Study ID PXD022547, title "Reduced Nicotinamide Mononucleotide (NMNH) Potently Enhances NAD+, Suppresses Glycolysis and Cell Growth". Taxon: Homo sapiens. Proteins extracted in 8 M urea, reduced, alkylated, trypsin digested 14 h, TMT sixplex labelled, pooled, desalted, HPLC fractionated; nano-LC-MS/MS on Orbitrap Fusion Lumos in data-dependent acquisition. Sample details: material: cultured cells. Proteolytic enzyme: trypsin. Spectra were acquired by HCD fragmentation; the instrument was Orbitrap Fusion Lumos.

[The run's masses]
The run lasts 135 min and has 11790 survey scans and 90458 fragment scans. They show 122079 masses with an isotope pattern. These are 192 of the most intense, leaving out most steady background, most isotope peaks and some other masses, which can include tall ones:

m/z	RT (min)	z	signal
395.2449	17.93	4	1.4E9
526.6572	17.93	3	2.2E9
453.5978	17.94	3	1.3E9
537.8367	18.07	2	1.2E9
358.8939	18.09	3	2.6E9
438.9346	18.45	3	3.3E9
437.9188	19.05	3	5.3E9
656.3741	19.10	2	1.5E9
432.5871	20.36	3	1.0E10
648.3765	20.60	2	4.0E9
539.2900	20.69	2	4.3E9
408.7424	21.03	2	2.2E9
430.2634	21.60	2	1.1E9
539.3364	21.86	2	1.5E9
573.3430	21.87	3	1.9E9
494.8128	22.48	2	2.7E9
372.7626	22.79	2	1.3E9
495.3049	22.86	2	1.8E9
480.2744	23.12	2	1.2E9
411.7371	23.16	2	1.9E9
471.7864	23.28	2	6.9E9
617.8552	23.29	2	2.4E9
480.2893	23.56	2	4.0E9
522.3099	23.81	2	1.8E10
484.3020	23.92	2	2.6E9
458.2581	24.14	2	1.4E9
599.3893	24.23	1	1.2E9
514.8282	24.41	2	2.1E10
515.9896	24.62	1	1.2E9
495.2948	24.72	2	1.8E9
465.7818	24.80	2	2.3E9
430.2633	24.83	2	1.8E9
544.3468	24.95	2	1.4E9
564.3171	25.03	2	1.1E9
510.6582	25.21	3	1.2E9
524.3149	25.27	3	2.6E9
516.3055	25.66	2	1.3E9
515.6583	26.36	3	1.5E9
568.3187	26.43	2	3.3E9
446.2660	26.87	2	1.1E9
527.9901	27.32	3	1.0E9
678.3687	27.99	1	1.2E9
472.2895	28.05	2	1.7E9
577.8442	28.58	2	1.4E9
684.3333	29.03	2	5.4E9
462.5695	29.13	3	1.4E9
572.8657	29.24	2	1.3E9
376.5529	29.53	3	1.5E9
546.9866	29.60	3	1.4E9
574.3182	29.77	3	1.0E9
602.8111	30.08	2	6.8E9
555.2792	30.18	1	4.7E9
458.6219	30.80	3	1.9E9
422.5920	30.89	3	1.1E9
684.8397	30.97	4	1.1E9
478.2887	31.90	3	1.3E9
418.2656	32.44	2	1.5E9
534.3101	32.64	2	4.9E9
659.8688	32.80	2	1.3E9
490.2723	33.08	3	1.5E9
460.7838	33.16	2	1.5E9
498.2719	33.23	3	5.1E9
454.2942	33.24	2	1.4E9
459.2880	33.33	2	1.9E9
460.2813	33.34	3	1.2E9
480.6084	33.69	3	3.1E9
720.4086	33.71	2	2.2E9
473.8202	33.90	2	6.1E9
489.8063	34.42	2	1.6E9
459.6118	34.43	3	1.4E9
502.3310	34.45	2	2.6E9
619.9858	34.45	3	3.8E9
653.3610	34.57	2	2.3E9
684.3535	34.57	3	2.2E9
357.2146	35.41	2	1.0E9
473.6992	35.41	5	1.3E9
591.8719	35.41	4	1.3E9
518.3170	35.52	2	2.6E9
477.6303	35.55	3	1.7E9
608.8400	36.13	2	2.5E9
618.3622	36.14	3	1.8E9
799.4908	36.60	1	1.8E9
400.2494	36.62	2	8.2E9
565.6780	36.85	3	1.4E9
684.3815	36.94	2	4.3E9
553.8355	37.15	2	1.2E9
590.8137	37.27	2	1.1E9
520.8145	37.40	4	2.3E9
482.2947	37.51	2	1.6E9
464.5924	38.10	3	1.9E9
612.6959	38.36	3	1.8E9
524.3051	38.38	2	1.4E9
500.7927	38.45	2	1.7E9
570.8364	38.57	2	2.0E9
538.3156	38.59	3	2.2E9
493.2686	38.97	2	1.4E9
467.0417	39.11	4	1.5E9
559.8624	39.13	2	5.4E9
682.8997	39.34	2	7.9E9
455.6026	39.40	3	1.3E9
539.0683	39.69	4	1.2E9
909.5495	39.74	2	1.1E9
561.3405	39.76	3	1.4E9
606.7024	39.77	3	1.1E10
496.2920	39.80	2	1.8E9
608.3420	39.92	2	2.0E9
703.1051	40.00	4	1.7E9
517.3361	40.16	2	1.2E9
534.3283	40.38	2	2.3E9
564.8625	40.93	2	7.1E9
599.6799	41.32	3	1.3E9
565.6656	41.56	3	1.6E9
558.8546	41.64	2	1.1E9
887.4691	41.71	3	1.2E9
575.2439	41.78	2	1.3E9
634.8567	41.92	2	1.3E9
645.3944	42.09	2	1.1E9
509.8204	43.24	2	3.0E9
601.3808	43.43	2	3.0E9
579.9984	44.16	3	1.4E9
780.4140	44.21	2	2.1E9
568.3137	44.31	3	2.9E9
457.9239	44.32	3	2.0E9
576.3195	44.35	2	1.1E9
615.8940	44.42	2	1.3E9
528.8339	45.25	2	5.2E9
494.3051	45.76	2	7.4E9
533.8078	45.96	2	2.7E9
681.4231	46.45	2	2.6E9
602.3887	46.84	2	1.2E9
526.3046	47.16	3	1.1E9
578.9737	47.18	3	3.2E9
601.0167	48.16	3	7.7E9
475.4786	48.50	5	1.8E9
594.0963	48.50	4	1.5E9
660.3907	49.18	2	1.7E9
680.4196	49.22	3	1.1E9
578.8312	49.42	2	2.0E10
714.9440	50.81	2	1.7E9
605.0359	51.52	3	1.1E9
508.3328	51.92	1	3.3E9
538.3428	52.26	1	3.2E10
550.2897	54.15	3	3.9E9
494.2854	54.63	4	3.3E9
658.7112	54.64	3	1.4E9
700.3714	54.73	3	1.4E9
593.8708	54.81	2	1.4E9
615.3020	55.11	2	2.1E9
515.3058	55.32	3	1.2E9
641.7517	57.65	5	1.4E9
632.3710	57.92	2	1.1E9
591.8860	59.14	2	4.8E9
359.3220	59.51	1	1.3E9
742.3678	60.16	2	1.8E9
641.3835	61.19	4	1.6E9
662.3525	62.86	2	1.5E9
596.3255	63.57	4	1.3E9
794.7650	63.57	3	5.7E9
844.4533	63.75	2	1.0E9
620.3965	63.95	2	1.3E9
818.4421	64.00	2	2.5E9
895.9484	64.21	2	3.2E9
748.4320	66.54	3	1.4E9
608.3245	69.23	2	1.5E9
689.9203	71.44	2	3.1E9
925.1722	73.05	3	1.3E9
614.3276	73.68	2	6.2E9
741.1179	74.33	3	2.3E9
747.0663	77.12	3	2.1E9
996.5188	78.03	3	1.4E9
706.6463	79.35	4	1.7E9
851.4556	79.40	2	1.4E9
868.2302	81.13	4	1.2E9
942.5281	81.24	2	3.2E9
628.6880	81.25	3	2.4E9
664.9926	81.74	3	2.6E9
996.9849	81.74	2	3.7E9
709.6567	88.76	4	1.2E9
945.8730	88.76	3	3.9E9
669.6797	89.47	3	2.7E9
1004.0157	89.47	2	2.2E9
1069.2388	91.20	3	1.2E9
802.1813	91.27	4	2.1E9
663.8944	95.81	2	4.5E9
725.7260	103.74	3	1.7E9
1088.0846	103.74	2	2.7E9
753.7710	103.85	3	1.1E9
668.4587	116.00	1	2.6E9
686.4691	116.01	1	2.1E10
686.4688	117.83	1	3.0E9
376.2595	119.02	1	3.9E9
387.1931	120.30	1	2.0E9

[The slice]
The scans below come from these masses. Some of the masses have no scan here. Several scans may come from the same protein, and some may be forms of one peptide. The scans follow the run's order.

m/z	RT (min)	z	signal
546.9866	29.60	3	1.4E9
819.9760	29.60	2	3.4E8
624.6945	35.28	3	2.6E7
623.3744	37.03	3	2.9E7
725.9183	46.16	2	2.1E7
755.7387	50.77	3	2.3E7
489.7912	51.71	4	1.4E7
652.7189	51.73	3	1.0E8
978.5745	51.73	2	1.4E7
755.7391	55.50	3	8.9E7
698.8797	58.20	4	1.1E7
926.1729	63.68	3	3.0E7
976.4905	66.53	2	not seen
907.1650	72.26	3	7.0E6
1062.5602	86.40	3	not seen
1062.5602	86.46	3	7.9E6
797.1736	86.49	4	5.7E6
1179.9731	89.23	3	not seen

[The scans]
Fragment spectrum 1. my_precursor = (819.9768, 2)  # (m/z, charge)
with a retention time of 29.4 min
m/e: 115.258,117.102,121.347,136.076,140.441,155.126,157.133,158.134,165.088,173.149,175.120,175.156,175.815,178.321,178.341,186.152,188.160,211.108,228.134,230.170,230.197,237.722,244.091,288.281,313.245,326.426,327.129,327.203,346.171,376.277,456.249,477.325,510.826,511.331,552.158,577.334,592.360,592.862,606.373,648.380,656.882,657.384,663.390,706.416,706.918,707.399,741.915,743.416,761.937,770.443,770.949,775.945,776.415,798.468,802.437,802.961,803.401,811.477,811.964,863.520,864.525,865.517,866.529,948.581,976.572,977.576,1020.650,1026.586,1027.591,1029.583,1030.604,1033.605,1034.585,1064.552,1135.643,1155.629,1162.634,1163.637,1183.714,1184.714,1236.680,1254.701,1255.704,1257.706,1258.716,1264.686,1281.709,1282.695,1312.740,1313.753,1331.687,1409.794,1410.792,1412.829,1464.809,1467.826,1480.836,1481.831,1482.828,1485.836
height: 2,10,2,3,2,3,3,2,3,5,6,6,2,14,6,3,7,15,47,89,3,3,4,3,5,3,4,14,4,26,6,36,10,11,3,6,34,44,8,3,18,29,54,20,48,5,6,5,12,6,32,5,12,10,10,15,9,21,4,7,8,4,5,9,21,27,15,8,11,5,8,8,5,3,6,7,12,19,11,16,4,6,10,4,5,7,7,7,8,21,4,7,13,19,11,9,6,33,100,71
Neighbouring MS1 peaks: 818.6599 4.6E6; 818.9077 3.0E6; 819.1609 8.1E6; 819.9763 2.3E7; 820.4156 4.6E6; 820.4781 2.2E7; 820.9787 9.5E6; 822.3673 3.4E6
Ion assignments:
136.076: Y immonium
211.108: b2-NH3
228.134: b2
230.170: tag ion
327.203: b3
376.277: y1
456.249: b4
477.325: y2
510.826: y5++
511.331: y5++ iso1
592.360: y6++
592.862: y6++ iso1
606.373: y3
656.882: y7++
657.384: y7++ iso1
663.390: y4
706.416: y8++
707.399: int EYK[+229.1629]G
761.937: y9-NH3++
770.443: y9++
948.581: a6
976.572: b6
1020.650: y5
1162.634: b8
1183.714: y6
Ranking:
#1 VQVEYK[+229.1629]GETK[+229.1629] (very strong, 99%)
Source protein: Heat shock cognate 71 kDa protein (HSPA8, P11142) (or a close relative)

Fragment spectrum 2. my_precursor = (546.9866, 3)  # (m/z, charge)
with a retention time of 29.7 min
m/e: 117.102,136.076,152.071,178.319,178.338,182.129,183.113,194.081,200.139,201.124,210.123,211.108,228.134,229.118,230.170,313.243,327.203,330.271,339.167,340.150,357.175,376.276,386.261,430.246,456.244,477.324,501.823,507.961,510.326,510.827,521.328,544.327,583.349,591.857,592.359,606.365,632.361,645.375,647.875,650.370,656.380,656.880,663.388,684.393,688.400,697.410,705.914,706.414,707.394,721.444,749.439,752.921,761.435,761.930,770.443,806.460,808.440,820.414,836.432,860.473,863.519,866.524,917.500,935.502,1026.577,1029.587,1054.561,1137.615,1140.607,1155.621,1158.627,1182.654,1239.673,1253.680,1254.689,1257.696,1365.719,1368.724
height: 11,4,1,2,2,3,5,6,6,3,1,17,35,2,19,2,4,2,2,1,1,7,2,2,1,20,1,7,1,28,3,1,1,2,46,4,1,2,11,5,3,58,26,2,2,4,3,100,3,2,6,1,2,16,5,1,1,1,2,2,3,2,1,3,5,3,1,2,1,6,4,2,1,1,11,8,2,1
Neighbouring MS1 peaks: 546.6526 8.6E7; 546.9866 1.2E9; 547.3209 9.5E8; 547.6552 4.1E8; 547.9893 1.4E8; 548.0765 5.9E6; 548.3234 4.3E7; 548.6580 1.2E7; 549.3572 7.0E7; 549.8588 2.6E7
The same neutral mass as scan 1, in a different charge state and at about the same time. Recurring here: scan 1's y2, y3, y4, y5++, y6++, y7++, y8++ and y9++.
Ion assignments:
136.076: Y immonium
200.139: a2
201.124: int VE-CO
210.123: b2-H2O
211.108: b2-NH3
228.134: b2
229.118: int VE
230.170: tag ion
327.203: b3
339.167: int QVE-H2O
357.175: int QVE
376.276: y1
456.244: b4
477.324: y2
501.823: y5-H2O++
510.827: y5++
521.328: int YK[+229.1629]
544.327: int K[+229.1629]GE
583.349: y6-H2O++
592.359: y6++
606.365: y3
632.361: int EYK[+229.1629]-H2O
645.375: y4-H2O
647.875: y7-H2O++
650.370: int EYK[+229.1629]
656.880: y7++
663.388: y4
697.410: y8-H2O++
706.414: y8++
707.394: int EYK[+229.1629]G
749.439: int VEYK[+229.1629]
761.435: y9-H2O++
761.930: y9-NH3++
770.443: y9++
Ranking:
#1 VQVEYK[+229.1629]GETK[+229.1629] (very strong, 99%)
Source protein: Heat shock cognate 71 kDa protein (HSPA8, P11142) (or a close relative)

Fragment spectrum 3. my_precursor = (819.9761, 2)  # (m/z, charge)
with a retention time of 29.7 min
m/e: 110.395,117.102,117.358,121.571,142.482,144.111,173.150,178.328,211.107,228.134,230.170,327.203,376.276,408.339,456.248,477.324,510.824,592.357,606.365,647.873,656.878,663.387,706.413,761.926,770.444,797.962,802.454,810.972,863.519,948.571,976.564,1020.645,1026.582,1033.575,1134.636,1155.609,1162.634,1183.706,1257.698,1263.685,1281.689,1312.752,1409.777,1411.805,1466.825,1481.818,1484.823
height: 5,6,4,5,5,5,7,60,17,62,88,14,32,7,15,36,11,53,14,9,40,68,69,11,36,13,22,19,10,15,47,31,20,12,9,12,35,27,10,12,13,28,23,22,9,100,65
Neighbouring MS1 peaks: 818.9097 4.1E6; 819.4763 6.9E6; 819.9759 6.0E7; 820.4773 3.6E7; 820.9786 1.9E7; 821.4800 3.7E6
The same neutral mass as scan 2, at another charge and at about the same time. Recurring here: scan 2's y2, y3, y4, y5++, y6++, y7++, y8++ and y9++.
Ion assignments:
211.107: b2-NH3
228.134: b2
230.170: tag ion
327.203: b3
376.276: y1
456.248: b4
477.324: y2
510.824: y5++
592.357: y6++
606.365: y3
647.873: y7-H2O++
656.878: y7++
663.387: y4
706.413: y8++
761.926: y9-NH3++
770.444: y9++
810.972: precursor-H2O++
948.571: a6
976.564: b6
1020.645: y5
1134.636: a8
1162.634: b8
1183.706: y6
1263.685: b9
1312.752: y7
1411.805: y8
Ranking:
#1 VQVEYK[+229.1629]GETK[+229.1629] (very strong, 99%)
Source protein: Heat shock cognate 71 kDa protein (HSPA8, P11142) (or a close relative)

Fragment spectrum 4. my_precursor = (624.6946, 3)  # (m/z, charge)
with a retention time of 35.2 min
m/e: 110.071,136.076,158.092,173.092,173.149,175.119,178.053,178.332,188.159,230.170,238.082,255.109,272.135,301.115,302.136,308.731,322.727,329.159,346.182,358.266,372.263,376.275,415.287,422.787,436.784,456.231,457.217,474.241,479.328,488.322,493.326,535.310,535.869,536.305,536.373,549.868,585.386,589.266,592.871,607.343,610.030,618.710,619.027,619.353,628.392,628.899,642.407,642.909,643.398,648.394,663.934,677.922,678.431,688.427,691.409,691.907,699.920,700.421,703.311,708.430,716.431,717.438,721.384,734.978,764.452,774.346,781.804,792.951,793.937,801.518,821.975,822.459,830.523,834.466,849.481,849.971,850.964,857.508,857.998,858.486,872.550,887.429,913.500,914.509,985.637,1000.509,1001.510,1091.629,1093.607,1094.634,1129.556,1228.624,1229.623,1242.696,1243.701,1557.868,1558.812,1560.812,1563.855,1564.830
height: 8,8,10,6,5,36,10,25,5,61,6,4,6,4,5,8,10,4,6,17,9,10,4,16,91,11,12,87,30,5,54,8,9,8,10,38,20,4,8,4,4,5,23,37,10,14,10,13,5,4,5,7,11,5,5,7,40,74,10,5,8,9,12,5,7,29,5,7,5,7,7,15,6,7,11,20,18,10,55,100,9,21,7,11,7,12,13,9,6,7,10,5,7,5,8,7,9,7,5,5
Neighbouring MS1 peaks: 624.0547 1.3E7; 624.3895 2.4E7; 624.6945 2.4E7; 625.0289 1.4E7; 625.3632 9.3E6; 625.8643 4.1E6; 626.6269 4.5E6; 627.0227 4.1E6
Ion assignments:
158.092: y1-NH3
175.119: y1
230.170: tag ion
272.135: y2-NH3
301.115: int AND
322.727: b2++
329.159: y3-NH3
346.182: y3
372.263: b3++
436.784: b4++
456.231: y4-H2O
457.217: y4-NH3
474.241: y4
493.326: b5++
549.868: b6++
585.386: b7++
589.266: y5
642.407: b8++
642.909: b8++ iso1
691.409: b9-NH3++
691.907: b9-NH3++ iso1
699.920: b9++
703.311: y6
774.346: y7
849.481: b12++
872.550: b4
887.429: y8
985.637: b5
1000.509: y9
1001.510: y9 iso1
1129.556: y10
1228.624: y11
1229.623: y11 iso1
Ranking:
#1 [+229.1629]-GK[+229.1629]VEIIANDQGNR (very strong, 99%)
Source protein: Heat shock cognate 71 kDa protein (HSPA8, P11142) (or a close relative)

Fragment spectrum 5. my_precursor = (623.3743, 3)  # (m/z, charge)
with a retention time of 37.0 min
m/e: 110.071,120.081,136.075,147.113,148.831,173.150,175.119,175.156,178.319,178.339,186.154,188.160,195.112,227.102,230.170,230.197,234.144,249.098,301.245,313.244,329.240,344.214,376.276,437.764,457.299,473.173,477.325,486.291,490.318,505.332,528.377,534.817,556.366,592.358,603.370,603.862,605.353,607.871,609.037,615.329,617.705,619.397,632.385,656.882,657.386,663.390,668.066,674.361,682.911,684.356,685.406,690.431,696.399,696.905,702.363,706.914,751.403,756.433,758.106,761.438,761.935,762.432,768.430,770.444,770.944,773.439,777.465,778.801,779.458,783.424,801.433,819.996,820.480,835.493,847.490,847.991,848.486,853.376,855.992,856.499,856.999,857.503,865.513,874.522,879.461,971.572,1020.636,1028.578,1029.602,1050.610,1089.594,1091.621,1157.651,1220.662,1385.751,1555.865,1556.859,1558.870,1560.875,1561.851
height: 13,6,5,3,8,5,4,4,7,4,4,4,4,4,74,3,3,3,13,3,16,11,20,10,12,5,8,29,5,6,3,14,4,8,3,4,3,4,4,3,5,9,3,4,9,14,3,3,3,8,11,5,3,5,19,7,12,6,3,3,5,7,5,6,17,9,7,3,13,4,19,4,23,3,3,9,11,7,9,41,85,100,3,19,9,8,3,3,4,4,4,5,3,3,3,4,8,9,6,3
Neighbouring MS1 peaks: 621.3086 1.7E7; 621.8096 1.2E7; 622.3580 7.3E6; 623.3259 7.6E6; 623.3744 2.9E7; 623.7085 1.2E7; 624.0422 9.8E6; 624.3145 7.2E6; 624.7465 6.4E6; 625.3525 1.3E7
Against scan 1, the neutral mass is about 229.16 Da heavier. Shared peaks include that scan's y1, y2, y4, y6++, y7++ and y9++. Moved by the same mass: scan 1's b2 to 457.299, b3 to 556.366, b4 to 685.406.
Ion assignments:
136.075: Y immonium
230.170: tag ion
301.245: a1
329.240: b1
376.276: y1
457.299: b2
477.325: y2
528.377: a3
556.366: b3
592.358: y6++
603.370: b6++
617.705: precursor-NH3+++
656.882: y7++
663.390: y4
685.406: b4
696.399: b8++
761.438: y9-H2O++
761.935: y9-NH3++
762.432: y9-NH3++ iso1
770.444: y9++
Ranking:
#1 [+229.1629]-VQVEYK[+229.1629]GETK[+229.1629] (very strong, 99%)
Source protein: Heat shock cognate 71 kDa protein (HSPA8, P11142) (or a close relative)

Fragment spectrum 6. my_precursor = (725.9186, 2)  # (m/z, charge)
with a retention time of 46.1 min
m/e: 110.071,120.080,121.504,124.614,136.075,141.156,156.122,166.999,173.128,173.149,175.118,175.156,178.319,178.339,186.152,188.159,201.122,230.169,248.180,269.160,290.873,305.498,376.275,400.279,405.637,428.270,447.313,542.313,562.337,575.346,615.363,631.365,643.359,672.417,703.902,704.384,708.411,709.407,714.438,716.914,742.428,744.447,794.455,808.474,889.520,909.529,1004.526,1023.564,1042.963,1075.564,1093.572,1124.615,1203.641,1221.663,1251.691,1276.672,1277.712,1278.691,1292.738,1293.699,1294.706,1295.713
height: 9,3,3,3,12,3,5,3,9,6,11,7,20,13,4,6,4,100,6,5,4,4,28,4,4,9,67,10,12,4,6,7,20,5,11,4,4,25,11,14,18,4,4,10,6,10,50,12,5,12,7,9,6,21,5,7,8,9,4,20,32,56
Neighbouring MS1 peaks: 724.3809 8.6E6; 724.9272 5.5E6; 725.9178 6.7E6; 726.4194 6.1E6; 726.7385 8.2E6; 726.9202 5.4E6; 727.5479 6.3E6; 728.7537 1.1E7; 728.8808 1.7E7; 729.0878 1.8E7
Ion assignments:
120.080: F immonium
230.169: tag ion
376.275: y1
400.279: a2
428.270: b2
447.313: y2
542.313: b3
562.337: y3
615.363: a4
643.359: b4
709.407: y4
714.438: a5
716.914: precursor-H2O++
742.428: b5
808.474: y5
909.529: y6
1004.526: b7
1023.564: y7
1075.564: b8
1124.615: y8
Ranking:
#1 [+229.1629]-PTNTVFDAK[+229.1629] (very strong, 99%)
Source protein: Heat shock cognate 71 kDa protein (HSPA8, P11142)

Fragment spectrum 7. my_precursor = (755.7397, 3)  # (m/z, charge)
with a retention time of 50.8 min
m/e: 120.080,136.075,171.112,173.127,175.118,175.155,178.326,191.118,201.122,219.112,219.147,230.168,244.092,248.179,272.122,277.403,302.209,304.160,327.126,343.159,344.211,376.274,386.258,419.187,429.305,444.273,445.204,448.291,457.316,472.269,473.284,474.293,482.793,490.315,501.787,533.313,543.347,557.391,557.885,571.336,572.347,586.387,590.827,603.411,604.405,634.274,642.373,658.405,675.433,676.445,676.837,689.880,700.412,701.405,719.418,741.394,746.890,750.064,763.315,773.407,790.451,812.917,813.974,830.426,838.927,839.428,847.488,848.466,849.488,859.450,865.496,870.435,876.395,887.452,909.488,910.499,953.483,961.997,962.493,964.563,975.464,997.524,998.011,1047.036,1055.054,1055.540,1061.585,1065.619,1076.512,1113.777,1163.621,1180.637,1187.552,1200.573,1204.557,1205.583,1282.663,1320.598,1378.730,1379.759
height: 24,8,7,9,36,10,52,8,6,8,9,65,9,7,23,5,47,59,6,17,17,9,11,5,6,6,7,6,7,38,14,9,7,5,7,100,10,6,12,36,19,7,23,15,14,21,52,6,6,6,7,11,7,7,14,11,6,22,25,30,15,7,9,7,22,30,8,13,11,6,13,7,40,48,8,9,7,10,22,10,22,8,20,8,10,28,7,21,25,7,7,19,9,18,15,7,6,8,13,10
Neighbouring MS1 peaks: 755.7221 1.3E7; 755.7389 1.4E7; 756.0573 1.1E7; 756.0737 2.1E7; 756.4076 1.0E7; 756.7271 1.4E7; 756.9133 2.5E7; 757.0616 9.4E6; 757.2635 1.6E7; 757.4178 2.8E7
Ion assignments:
120.080: F immonium
171.112: int VA
173.127: int TV-CO
175.118: y1
201.122: int TV
230.168: tag ion
302.209: y3++
344.211: b1
444.273: a2
472.269: b2
482.793: y6++
533.313: y7++
543.347: a3
571.336: b3
586.387: y3-NH3
590.827: y8++
603.411: y3
642.373: b4
689.880: y10++
701.405: y4-NH3
746.890: y11++
750.064: precursor-NH3+++
773.407: b5
838.927: y13-H2O++
839.428: y13-NH3++
847.488: y5-H2O
848.466: y5-NH3
865.496: y5
870.435: b6-NH3
887.452: b6
964.563: y6
1065.619: y7
1163.621: y8-NH3
1180.637: y8
1200.573: b9
1378.730: y10
Ranking:
#1 [+229.1629]-NQVAMNPTN[+0.9840]TVFDAK[+229.1629]R (very strong, 99%)
Source protein: Heat shock cognate 71 kDa protein (HSPA8, P11142)

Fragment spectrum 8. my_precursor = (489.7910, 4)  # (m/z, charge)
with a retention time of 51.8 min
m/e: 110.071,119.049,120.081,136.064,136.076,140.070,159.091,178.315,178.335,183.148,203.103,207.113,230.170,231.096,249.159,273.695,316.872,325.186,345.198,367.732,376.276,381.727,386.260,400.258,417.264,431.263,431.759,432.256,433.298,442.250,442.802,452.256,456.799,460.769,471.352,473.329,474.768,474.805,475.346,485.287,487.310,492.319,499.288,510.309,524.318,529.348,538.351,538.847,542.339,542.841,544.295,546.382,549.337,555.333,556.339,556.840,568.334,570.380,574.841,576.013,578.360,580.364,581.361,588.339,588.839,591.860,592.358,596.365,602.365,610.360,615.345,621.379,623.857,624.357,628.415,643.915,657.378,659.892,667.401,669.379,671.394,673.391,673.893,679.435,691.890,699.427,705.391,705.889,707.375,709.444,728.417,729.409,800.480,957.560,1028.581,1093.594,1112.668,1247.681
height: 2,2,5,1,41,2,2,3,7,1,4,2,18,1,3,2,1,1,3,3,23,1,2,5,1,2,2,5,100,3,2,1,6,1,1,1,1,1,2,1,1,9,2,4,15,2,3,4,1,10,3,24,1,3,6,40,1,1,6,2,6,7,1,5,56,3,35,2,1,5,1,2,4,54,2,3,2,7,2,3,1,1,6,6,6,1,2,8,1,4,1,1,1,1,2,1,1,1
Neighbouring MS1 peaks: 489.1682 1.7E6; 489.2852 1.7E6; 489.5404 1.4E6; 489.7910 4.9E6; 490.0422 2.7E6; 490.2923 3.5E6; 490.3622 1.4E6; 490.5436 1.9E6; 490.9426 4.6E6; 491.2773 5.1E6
Ion assignments:
136.076: Y immonium
230.170: tag ion
273.695: y3++
367.732: b2++
376.276: y1
432.256: b3++
433.298: y2
485.287: precursor-H2O++++
487.310: int K[+229.1629]E
524.318: b5++
546.382: y3
588.839: b6++
624.357: b7++
705.889: b8++
709.444: y4
1112.668: b6-CH4SO
Ranking:
#1 [+229.1629]-M[+15.9949]K[+229.1629]EIAEAYLGK[+229.1629] (very strong, 99%)
Source protein: Heat shock cognate 71 kDa protein (HSPA8, P11142)

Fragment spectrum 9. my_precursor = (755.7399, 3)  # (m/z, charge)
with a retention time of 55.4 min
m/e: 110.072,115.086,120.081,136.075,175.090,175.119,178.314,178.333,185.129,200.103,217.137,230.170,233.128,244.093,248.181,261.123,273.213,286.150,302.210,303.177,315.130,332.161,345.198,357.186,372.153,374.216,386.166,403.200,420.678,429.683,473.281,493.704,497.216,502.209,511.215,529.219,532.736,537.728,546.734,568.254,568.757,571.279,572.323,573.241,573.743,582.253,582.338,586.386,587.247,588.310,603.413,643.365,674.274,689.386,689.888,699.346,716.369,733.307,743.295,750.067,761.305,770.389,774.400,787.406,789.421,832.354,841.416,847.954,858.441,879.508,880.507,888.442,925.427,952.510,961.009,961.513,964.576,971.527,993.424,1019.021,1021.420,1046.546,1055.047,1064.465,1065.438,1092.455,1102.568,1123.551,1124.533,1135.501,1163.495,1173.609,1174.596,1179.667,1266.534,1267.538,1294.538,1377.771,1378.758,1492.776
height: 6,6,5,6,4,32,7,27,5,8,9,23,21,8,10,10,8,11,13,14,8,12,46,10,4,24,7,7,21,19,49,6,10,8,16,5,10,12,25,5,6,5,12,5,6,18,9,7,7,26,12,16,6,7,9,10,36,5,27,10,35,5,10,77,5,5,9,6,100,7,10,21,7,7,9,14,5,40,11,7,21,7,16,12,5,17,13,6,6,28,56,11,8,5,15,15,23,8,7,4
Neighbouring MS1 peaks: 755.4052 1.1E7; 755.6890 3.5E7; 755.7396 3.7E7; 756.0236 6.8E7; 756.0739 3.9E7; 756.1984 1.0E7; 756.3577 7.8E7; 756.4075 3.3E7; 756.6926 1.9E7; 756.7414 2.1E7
Same precursor as scan 7, but 5 min later. A modification may sit on another residue here, which would move the fragments between the two sites. The peaks in common include that scan's y1, y3, y3++ and y6.
Ion assignments:
120.081: F immonium
175.119: y1
230.170: tag ion
302.210: y3++
345.198: b1
572.323: b3
586.386: y3-NH3
603.413: y3
643.365: b4
689.386: y10++
689.888: y10++ iso1
750.067: precursor-NH3+++
774.400: b5
888.442: b6
961.009: y15++
961.513: y15++ iso1
964.576: y6
1179.667: y8
1377.771: y10
Ranking:
#1 [+229.1629]-N[+0.9840]QVAMNPTNTVFDAK[+229.1629]R (very strong, 99%)
Source protein: Heat shock cognate 71 kDa protein (HSPA8, P11142)

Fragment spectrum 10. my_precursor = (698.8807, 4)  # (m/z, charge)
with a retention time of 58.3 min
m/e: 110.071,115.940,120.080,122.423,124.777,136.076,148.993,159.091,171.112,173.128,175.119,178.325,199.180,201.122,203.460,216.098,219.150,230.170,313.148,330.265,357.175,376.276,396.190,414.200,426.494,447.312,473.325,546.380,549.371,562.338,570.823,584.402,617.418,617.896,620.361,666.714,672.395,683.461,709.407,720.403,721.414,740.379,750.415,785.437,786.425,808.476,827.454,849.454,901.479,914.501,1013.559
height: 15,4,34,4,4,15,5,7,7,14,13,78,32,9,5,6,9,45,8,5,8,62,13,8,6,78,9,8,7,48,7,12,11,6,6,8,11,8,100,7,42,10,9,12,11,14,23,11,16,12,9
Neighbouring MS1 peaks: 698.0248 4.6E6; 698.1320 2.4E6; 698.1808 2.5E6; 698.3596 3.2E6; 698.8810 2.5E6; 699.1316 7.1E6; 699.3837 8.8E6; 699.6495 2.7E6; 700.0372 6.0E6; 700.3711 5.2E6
Relative to scan 6, this peptide measures about 1341.67 Da heavier. Recurring here: that scan's y1, y2, y3, y4 and y5.
Ion assignments:
120.080: F immonium
171.112: int IG
173.128: int TV-CO
199.180: a2
201.122: int TV
216.098: int TN
230.170: tag ion
313.148: int NPT
357.175: int IGDA
376.276: y1
414.200: int PTNT
447.312: y2
562.338: y3
620.361: b10++
709.407: y4
720.403: b12-H2O++
786.425: b13++
808.476: y5
Ranking:
#1 LIGDAAK[+229.1629]NQVAM[+15.9949]NPTNTVFDAK[+229.1629] (strong, 90%)
Source protein: Heat shock cognate 71 kDa protein (HSPA8, P11142)

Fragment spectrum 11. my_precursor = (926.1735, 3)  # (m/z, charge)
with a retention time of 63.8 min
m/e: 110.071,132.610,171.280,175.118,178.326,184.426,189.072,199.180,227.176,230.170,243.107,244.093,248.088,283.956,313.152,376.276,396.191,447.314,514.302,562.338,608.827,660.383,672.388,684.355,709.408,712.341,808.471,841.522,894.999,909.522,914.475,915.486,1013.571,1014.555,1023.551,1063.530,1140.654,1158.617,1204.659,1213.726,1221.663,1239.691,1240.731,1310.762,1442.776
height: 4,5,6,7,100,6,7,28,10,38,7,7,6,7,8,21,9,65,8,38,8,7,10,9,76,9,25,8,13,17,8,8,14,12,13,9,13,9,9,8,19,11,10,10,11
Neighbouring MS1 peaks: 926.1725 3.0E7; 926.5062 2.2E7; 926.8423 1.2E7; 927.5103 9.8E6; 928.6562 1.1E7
Relative to scan 10, the neutral mass is about 16.00 Da lighter. The peaks in common include that scan's y1, y2, y3, y4 and y5.
Ion assignments:
199.180: a2
227.176: b2
230.170: tag ion
243.107: int NQ
244.093: int GDA
313.152: int NPT
376.276: y1
447.314: y2
562.338: y3
709.408: y4
808.471: y5
909.522: y6
1023.551: y7
1140.654: b9
1221.663: y9
1310.762: b11
Ranking:
#1 LIGDAAK[+229.1629]NQVAMNPTNTVFDAK[+229.1629] (very strong, 99%)
Source protein: Heat shock cognate 71 kDa protein (HSPA8, P11142)

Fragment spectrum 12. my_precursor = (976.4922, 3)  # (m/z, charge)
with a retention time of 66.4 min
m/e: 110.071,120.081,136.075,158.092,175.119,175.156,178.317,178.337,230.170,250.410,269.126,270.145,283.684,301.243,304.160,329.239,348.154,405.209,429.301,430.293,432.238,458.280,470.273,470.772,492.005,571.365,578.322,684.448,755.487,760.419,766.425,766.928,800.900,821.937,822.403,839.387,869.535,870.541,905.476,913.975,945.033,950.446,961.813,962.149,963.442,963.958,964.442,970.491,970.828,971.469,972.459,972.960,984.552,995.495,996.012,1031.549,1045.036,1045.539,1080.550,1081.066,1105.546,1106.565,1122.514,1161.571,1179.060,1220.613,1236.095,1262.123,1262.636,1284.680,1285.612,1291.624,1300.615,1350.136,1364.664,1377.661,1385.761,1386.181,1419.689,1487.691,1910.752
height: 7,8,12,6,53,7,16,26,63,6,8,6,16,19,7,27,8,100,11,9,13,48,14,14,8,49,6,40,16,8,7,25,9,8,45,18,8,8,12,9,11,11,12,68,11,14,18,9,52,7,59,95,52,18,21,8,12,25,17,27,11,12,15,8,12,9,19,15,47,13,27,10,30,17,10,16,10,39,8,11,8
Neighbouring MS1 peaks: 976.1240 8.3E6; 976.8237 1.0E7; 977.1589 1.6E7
Ion assignments:
120.081: F immonium
136.075: Y immonium
158.092: y1-NH3
175.119: y1
230.170: tag ion
301.243: a1
304.160: y2
329.239: b1
348.154: int PSY
405.209: y3
430.293: a2
458.280: b2
571.365: b3
684.448: b4
755.487: b5
821.937: b13++
822.403: y14++
839.387: y7
869.535: b6
870.541: b6 iso1
905.476: b15-NH3++
913.975: b15++
963.442: y17-H2O++
963.958: y17-NH3++
970.491: precursor-H2O+++
970.828: precursor-NH3+++
972.459: y17++
972.960: y17++ iso1
984.552: b7
995.495: b16++
1045.036: b17++
1045.539: b17++ iso1
1080.550: b18++
1122.514: y20++
1179.060: y21++
1262.123: b21++
1284.680: b10
1285.612: y11
1291.624: y23-NH3++
1487.691: y13
Ranking:
#1 [+229.1629]-VEIIANDQGN[+0.9840]RTTPSYVAFTDTER (very strong, 98%)
Source protein: Heat shock cognate 71 kDa protein (HSPA8, P11142) (or a close relative)

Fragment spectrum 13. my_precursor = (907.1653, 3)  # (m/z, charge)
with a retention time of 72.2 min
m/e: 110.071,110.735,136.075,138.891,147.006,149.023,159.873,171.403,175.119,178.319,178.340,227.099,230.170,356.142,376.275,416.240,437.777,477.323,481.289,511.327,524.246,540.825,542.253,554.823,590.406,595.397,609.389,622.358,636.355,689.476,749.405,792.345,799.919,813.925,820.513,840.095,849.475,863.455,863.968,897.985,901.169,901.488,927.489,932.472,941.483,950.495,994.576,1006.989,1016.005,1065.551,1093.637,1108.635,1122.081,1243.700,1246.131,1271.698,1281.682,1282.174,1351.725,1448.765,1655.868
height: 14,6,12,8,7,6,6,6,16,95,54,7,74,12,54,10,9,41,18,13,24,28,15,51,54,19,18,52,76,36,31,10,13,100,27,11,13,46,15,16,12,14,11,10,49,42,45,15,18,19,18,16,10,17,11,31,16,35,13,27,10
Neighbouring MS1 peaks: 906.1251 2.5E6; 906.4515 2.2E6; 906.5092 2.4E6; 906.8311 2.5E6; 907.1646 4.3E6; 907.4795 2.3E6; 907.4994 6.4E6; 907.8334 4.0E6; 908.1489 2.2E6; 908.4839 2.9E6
Ion assignments:
136.075: Y immonium
230.170: tag ion
356.142: int PEE
376.275: y1
416.240: b2
437.777: b4++
477.323: y2
481.289: b5++
554.823: b6++
590.406: y3
636.355: b7++
689.476: y4
749.405: b9++
813.925: b10++
820.513: y5
863.455: b11++
897.985: b12-H2O++
901.169: precursor-H2O+++
901.488: precursor-NH3+++
941.483: b13-H2O++
950.495: b13++
994.576: y7
1006.989: b14-H2O++
1016.005: b14++
1065.551: b15++
1093.637: y8
1108.635: b6
1122.081: b16++
1243.700: a7
1271.698: b7
1351.725: y10
1448.765: y11
Ranking:
#1 [+229.1629]-GETK[+229.1629]SFYPEEVSSMVLTK[+229.1629] (very strong, 99%)
Source protein: Heat shock cognate 71 kDa protein (HSPA8, P11142)

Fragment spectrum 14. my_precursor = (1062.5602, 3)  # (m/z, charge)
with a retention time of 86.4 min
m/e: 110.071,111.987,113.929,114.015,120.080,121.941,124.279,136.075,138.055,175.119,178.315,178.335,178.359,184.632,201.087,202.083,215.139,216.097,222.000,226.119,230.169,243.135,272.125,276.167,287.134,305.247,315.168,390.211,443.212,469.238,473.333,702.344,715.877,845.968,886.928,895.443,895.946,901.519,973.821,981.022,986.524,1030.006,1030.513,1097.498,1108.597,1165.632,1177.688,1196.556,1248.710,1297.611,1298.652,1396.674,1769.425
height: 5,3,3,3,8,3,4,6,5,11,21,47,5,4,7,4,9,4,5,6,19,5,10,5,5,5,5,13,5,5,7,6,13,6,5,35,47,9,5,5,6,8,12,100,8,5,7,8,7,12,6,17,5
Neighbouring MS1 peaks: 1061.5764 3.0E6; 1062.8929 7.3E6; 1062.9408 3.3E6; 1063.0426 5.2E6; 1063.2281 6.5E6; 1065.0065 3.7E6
Ion assignments:
120.080: F immonium
136.075: Y immonium
175.119: y1
215.139: a2
230.169: tag ion
243.135: b2
272.125: int AEA
287.134: int TNA
315.168: int VTN
390.211: y3
443.212: b4
845.968: b14++
1097.498: y9
1196.556: y10
1297.611: y11
1396.674: y12
Ranking:
#1 EIAEAYLGK[+229.1629]TVTNAVVTVPAYFNDSQR (strong, 90%)
Source protein: Heat shock cognate 71 kDa protein (HSPA8, P11142)

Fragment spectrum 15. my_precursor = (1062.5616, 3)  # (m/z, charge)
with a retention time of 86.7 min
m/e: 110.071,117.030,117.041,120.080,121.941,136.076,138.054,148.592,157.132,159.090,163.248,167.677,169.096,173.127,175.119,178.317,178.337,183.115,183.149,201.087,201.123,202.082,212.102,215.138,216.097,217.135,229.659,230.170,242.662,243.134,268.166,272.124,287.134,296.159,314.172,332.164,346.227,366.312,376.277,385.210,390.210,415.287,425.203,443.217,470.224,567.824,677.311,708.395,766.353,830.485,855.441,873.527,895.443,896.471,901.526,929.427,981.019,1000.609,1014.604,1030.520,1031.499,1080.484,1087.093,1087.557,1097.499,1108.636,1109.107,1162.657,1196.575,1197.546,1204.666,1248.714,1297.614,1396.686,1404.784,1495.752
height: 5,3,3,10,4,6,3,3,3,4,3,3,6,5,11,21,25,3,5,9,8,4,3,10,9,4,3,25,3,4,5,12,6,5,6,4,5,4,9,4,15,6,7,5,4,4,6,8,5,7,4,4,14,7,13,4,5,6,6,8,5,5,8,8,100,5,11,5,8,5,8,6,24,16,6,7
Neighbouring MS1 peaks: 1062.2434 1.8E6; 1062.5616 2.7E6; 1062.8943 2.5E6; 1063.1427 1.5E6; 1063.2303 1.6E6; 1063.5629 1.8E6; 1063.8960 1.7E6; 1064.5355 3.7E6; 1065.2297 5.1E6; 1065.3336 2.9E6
The same precursor as scan 14 and at about the same time. The peaks in common include scan 14's b2, b4, y1, y3, y9, y10, y11 and y12.
Ion assignments:
120.080: F immonium
136.076: Y immonium
169.096: int PA
173.127: int TV-CO
175.119: y1
183.115: int TV-H2O
201.087: int AE
201.123: int TV
215.138: a2
216.097: int TN
230.170: tag ion
243.134: b2
268.166: int VPA
272.124: int AEA
287.134: int TNA
296.159: b3-H2O
314.172: b3
332.164: int PAY
385.210: int IAEA
390.210: y3
415.287: int GK[+229.1629]
425.203: b4-H2O
443.217: b4
677.311: b6
766.353: y6
929.427: y7
1080.484: y9-NH3
1097.499: y9
1196.575: y10
1204.666: b9
1297.614: y11
1396.686: y12
1404.784: b11
1495.752: y13
Ranking:
#1 EIAEAYLGK[+229.1629]TVTNAVVTVPAYFNDSQR (very strong, 99%)
Source protein: Heat shock cognate 71 kDa protein (HSPA8, P11142)

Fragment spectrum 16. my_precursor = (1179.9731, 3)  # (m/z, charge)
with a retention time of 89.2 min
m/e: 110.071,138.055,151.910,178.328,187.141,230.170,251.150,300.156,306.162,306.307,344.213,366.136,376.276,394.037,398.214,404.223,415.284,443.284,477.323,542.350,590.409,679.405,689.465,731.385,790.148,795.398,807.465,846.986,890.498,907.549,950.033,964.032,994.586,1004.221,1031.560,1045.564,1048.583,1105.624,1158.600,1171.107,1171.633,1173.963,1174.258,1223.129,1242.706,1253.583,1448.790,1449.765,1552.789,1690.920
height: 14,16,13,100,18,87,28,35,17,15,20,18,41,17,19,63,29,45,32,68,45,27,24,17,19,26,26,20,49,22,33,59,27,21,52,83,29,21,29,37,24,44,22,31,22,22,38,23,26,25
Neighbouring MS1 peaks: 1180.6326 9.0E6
Ion assignments:
230.170: tag ion
376.276: y1
477.323: y2
590.409: y3
689.465: y4
846.986: b10++
890.498: b11++
907.549: y6
964.032: b12++
994.586: y7
1031.560: b6-NH3
1045.564: b13++
1048.583: b6
1105.624: b7
1158.600: b15++
1173.963: precursor-H2O+++
1223.129: b16++
1448.790: y11
Ranking:
#1 [+229.1629]-VQVEYK[+72.0211]GETK[+229.1629]SFYPEEVSSMVLTK[+229.1629] (weak, 40%)
#2 none of these (weak, 60%)
Source protein: Heat shock cognate 71 kDa protein (HSPA8, P11142), if the peptide is right

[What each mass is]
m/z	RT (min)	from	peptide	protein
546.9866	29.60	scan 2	VQVEYK[+229.1629]GETK[+229.1629]	HSPA8 (or a close relative)
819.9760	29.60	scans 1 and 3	VQVEYK[+229.1629]GETK[+229.1629]	HSPA8 (or a close relative)
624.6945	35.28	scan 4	[+229.1629]-GK[+229.1629]VEIIANDQGNR	HSPA8 (or a close relative)
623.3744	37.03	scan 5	[+229.1629]-VQVEYK[+229.1629]GETK[+229.1629]	HSPA8 (or a close relative)
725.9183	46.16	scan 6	[+229.1629]-PTNTVFDAK[+229.1629]	HSPA8
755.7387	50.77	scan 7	[+229.1629]-NQVAMNPTN[+0.9840]TVFDAK[+229.1629]R	HSPA8
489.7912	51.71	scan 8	[+229.1629]-M[+15.9949]K[+229.1629]EIAEAYLGK[+229.1629]	HSPA8
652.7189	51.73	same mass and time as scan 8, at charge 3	[+229.1629]-M[+15.9949]K[+229.1629]EIAEAYLGK[+229.1629]	HSPA8
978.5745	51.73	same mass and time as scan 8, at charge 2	[+229.1629]-M[+15.9949]K[+229.1629]EIAEAYLGK[+229.1629]	HSPA8
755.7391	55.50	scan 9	[+229.1629]-N[+0.9840]QVAMNPTNTVFDAK[+229.1629]R	HSPA8
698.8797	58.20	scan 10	LIGDAAK[+229.1629]NQVAM[+15.9949]NPTNTVFDAK[+229.1629]	HSPA8
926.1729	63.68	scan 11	LIGDAAK[+229.1629]NQVAMNPTNTVFDAK[+229.1629]	HSPA8
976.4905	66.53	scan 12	[+229.1629]-VEIIANDQGN[+0.9840]RTTPSYVAFTDTER	HSPA8 (or a close relative)
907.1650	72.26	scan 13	[+229.1629]-GETK[+229.1629]SFYPEEVSSMVLTK[+229.1629]	HSPA8
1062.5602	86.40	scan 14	EIAEAYLGK[+229.1629]TVTNAVVTVPAYFNDSQR	HSPA8
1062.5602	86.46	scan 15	EIAEAYLGK[+229.1629]TVTNAVVTVPAYFNDSQR	HSPA8
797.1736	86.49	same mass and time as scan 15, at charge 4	EIAEAYLGK[+229.1629]TVTNAVVTVPAYFNDSQR	HSPA8
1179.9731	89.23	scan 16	[+229.1629]-VQVEYK[+72.0211]GETK[+229.1629]SFYPEEVSSMVLTK[+229.1629] (only a guess)	HSPA8, if the peptide is right

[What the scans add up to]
- Scans 1, 2, 3, 4, 5, 6, 7, 8, 9, 10, 11, 12, 13, 14 and 15: 9 peptides of Heat shock cognate 71 kDa protein (HSPA8, P11142). These scans cover residues 24-72 and 103-155 of its 646 residues. 3 of the peptides could also come from a close relative. Scan 16 may belong here too.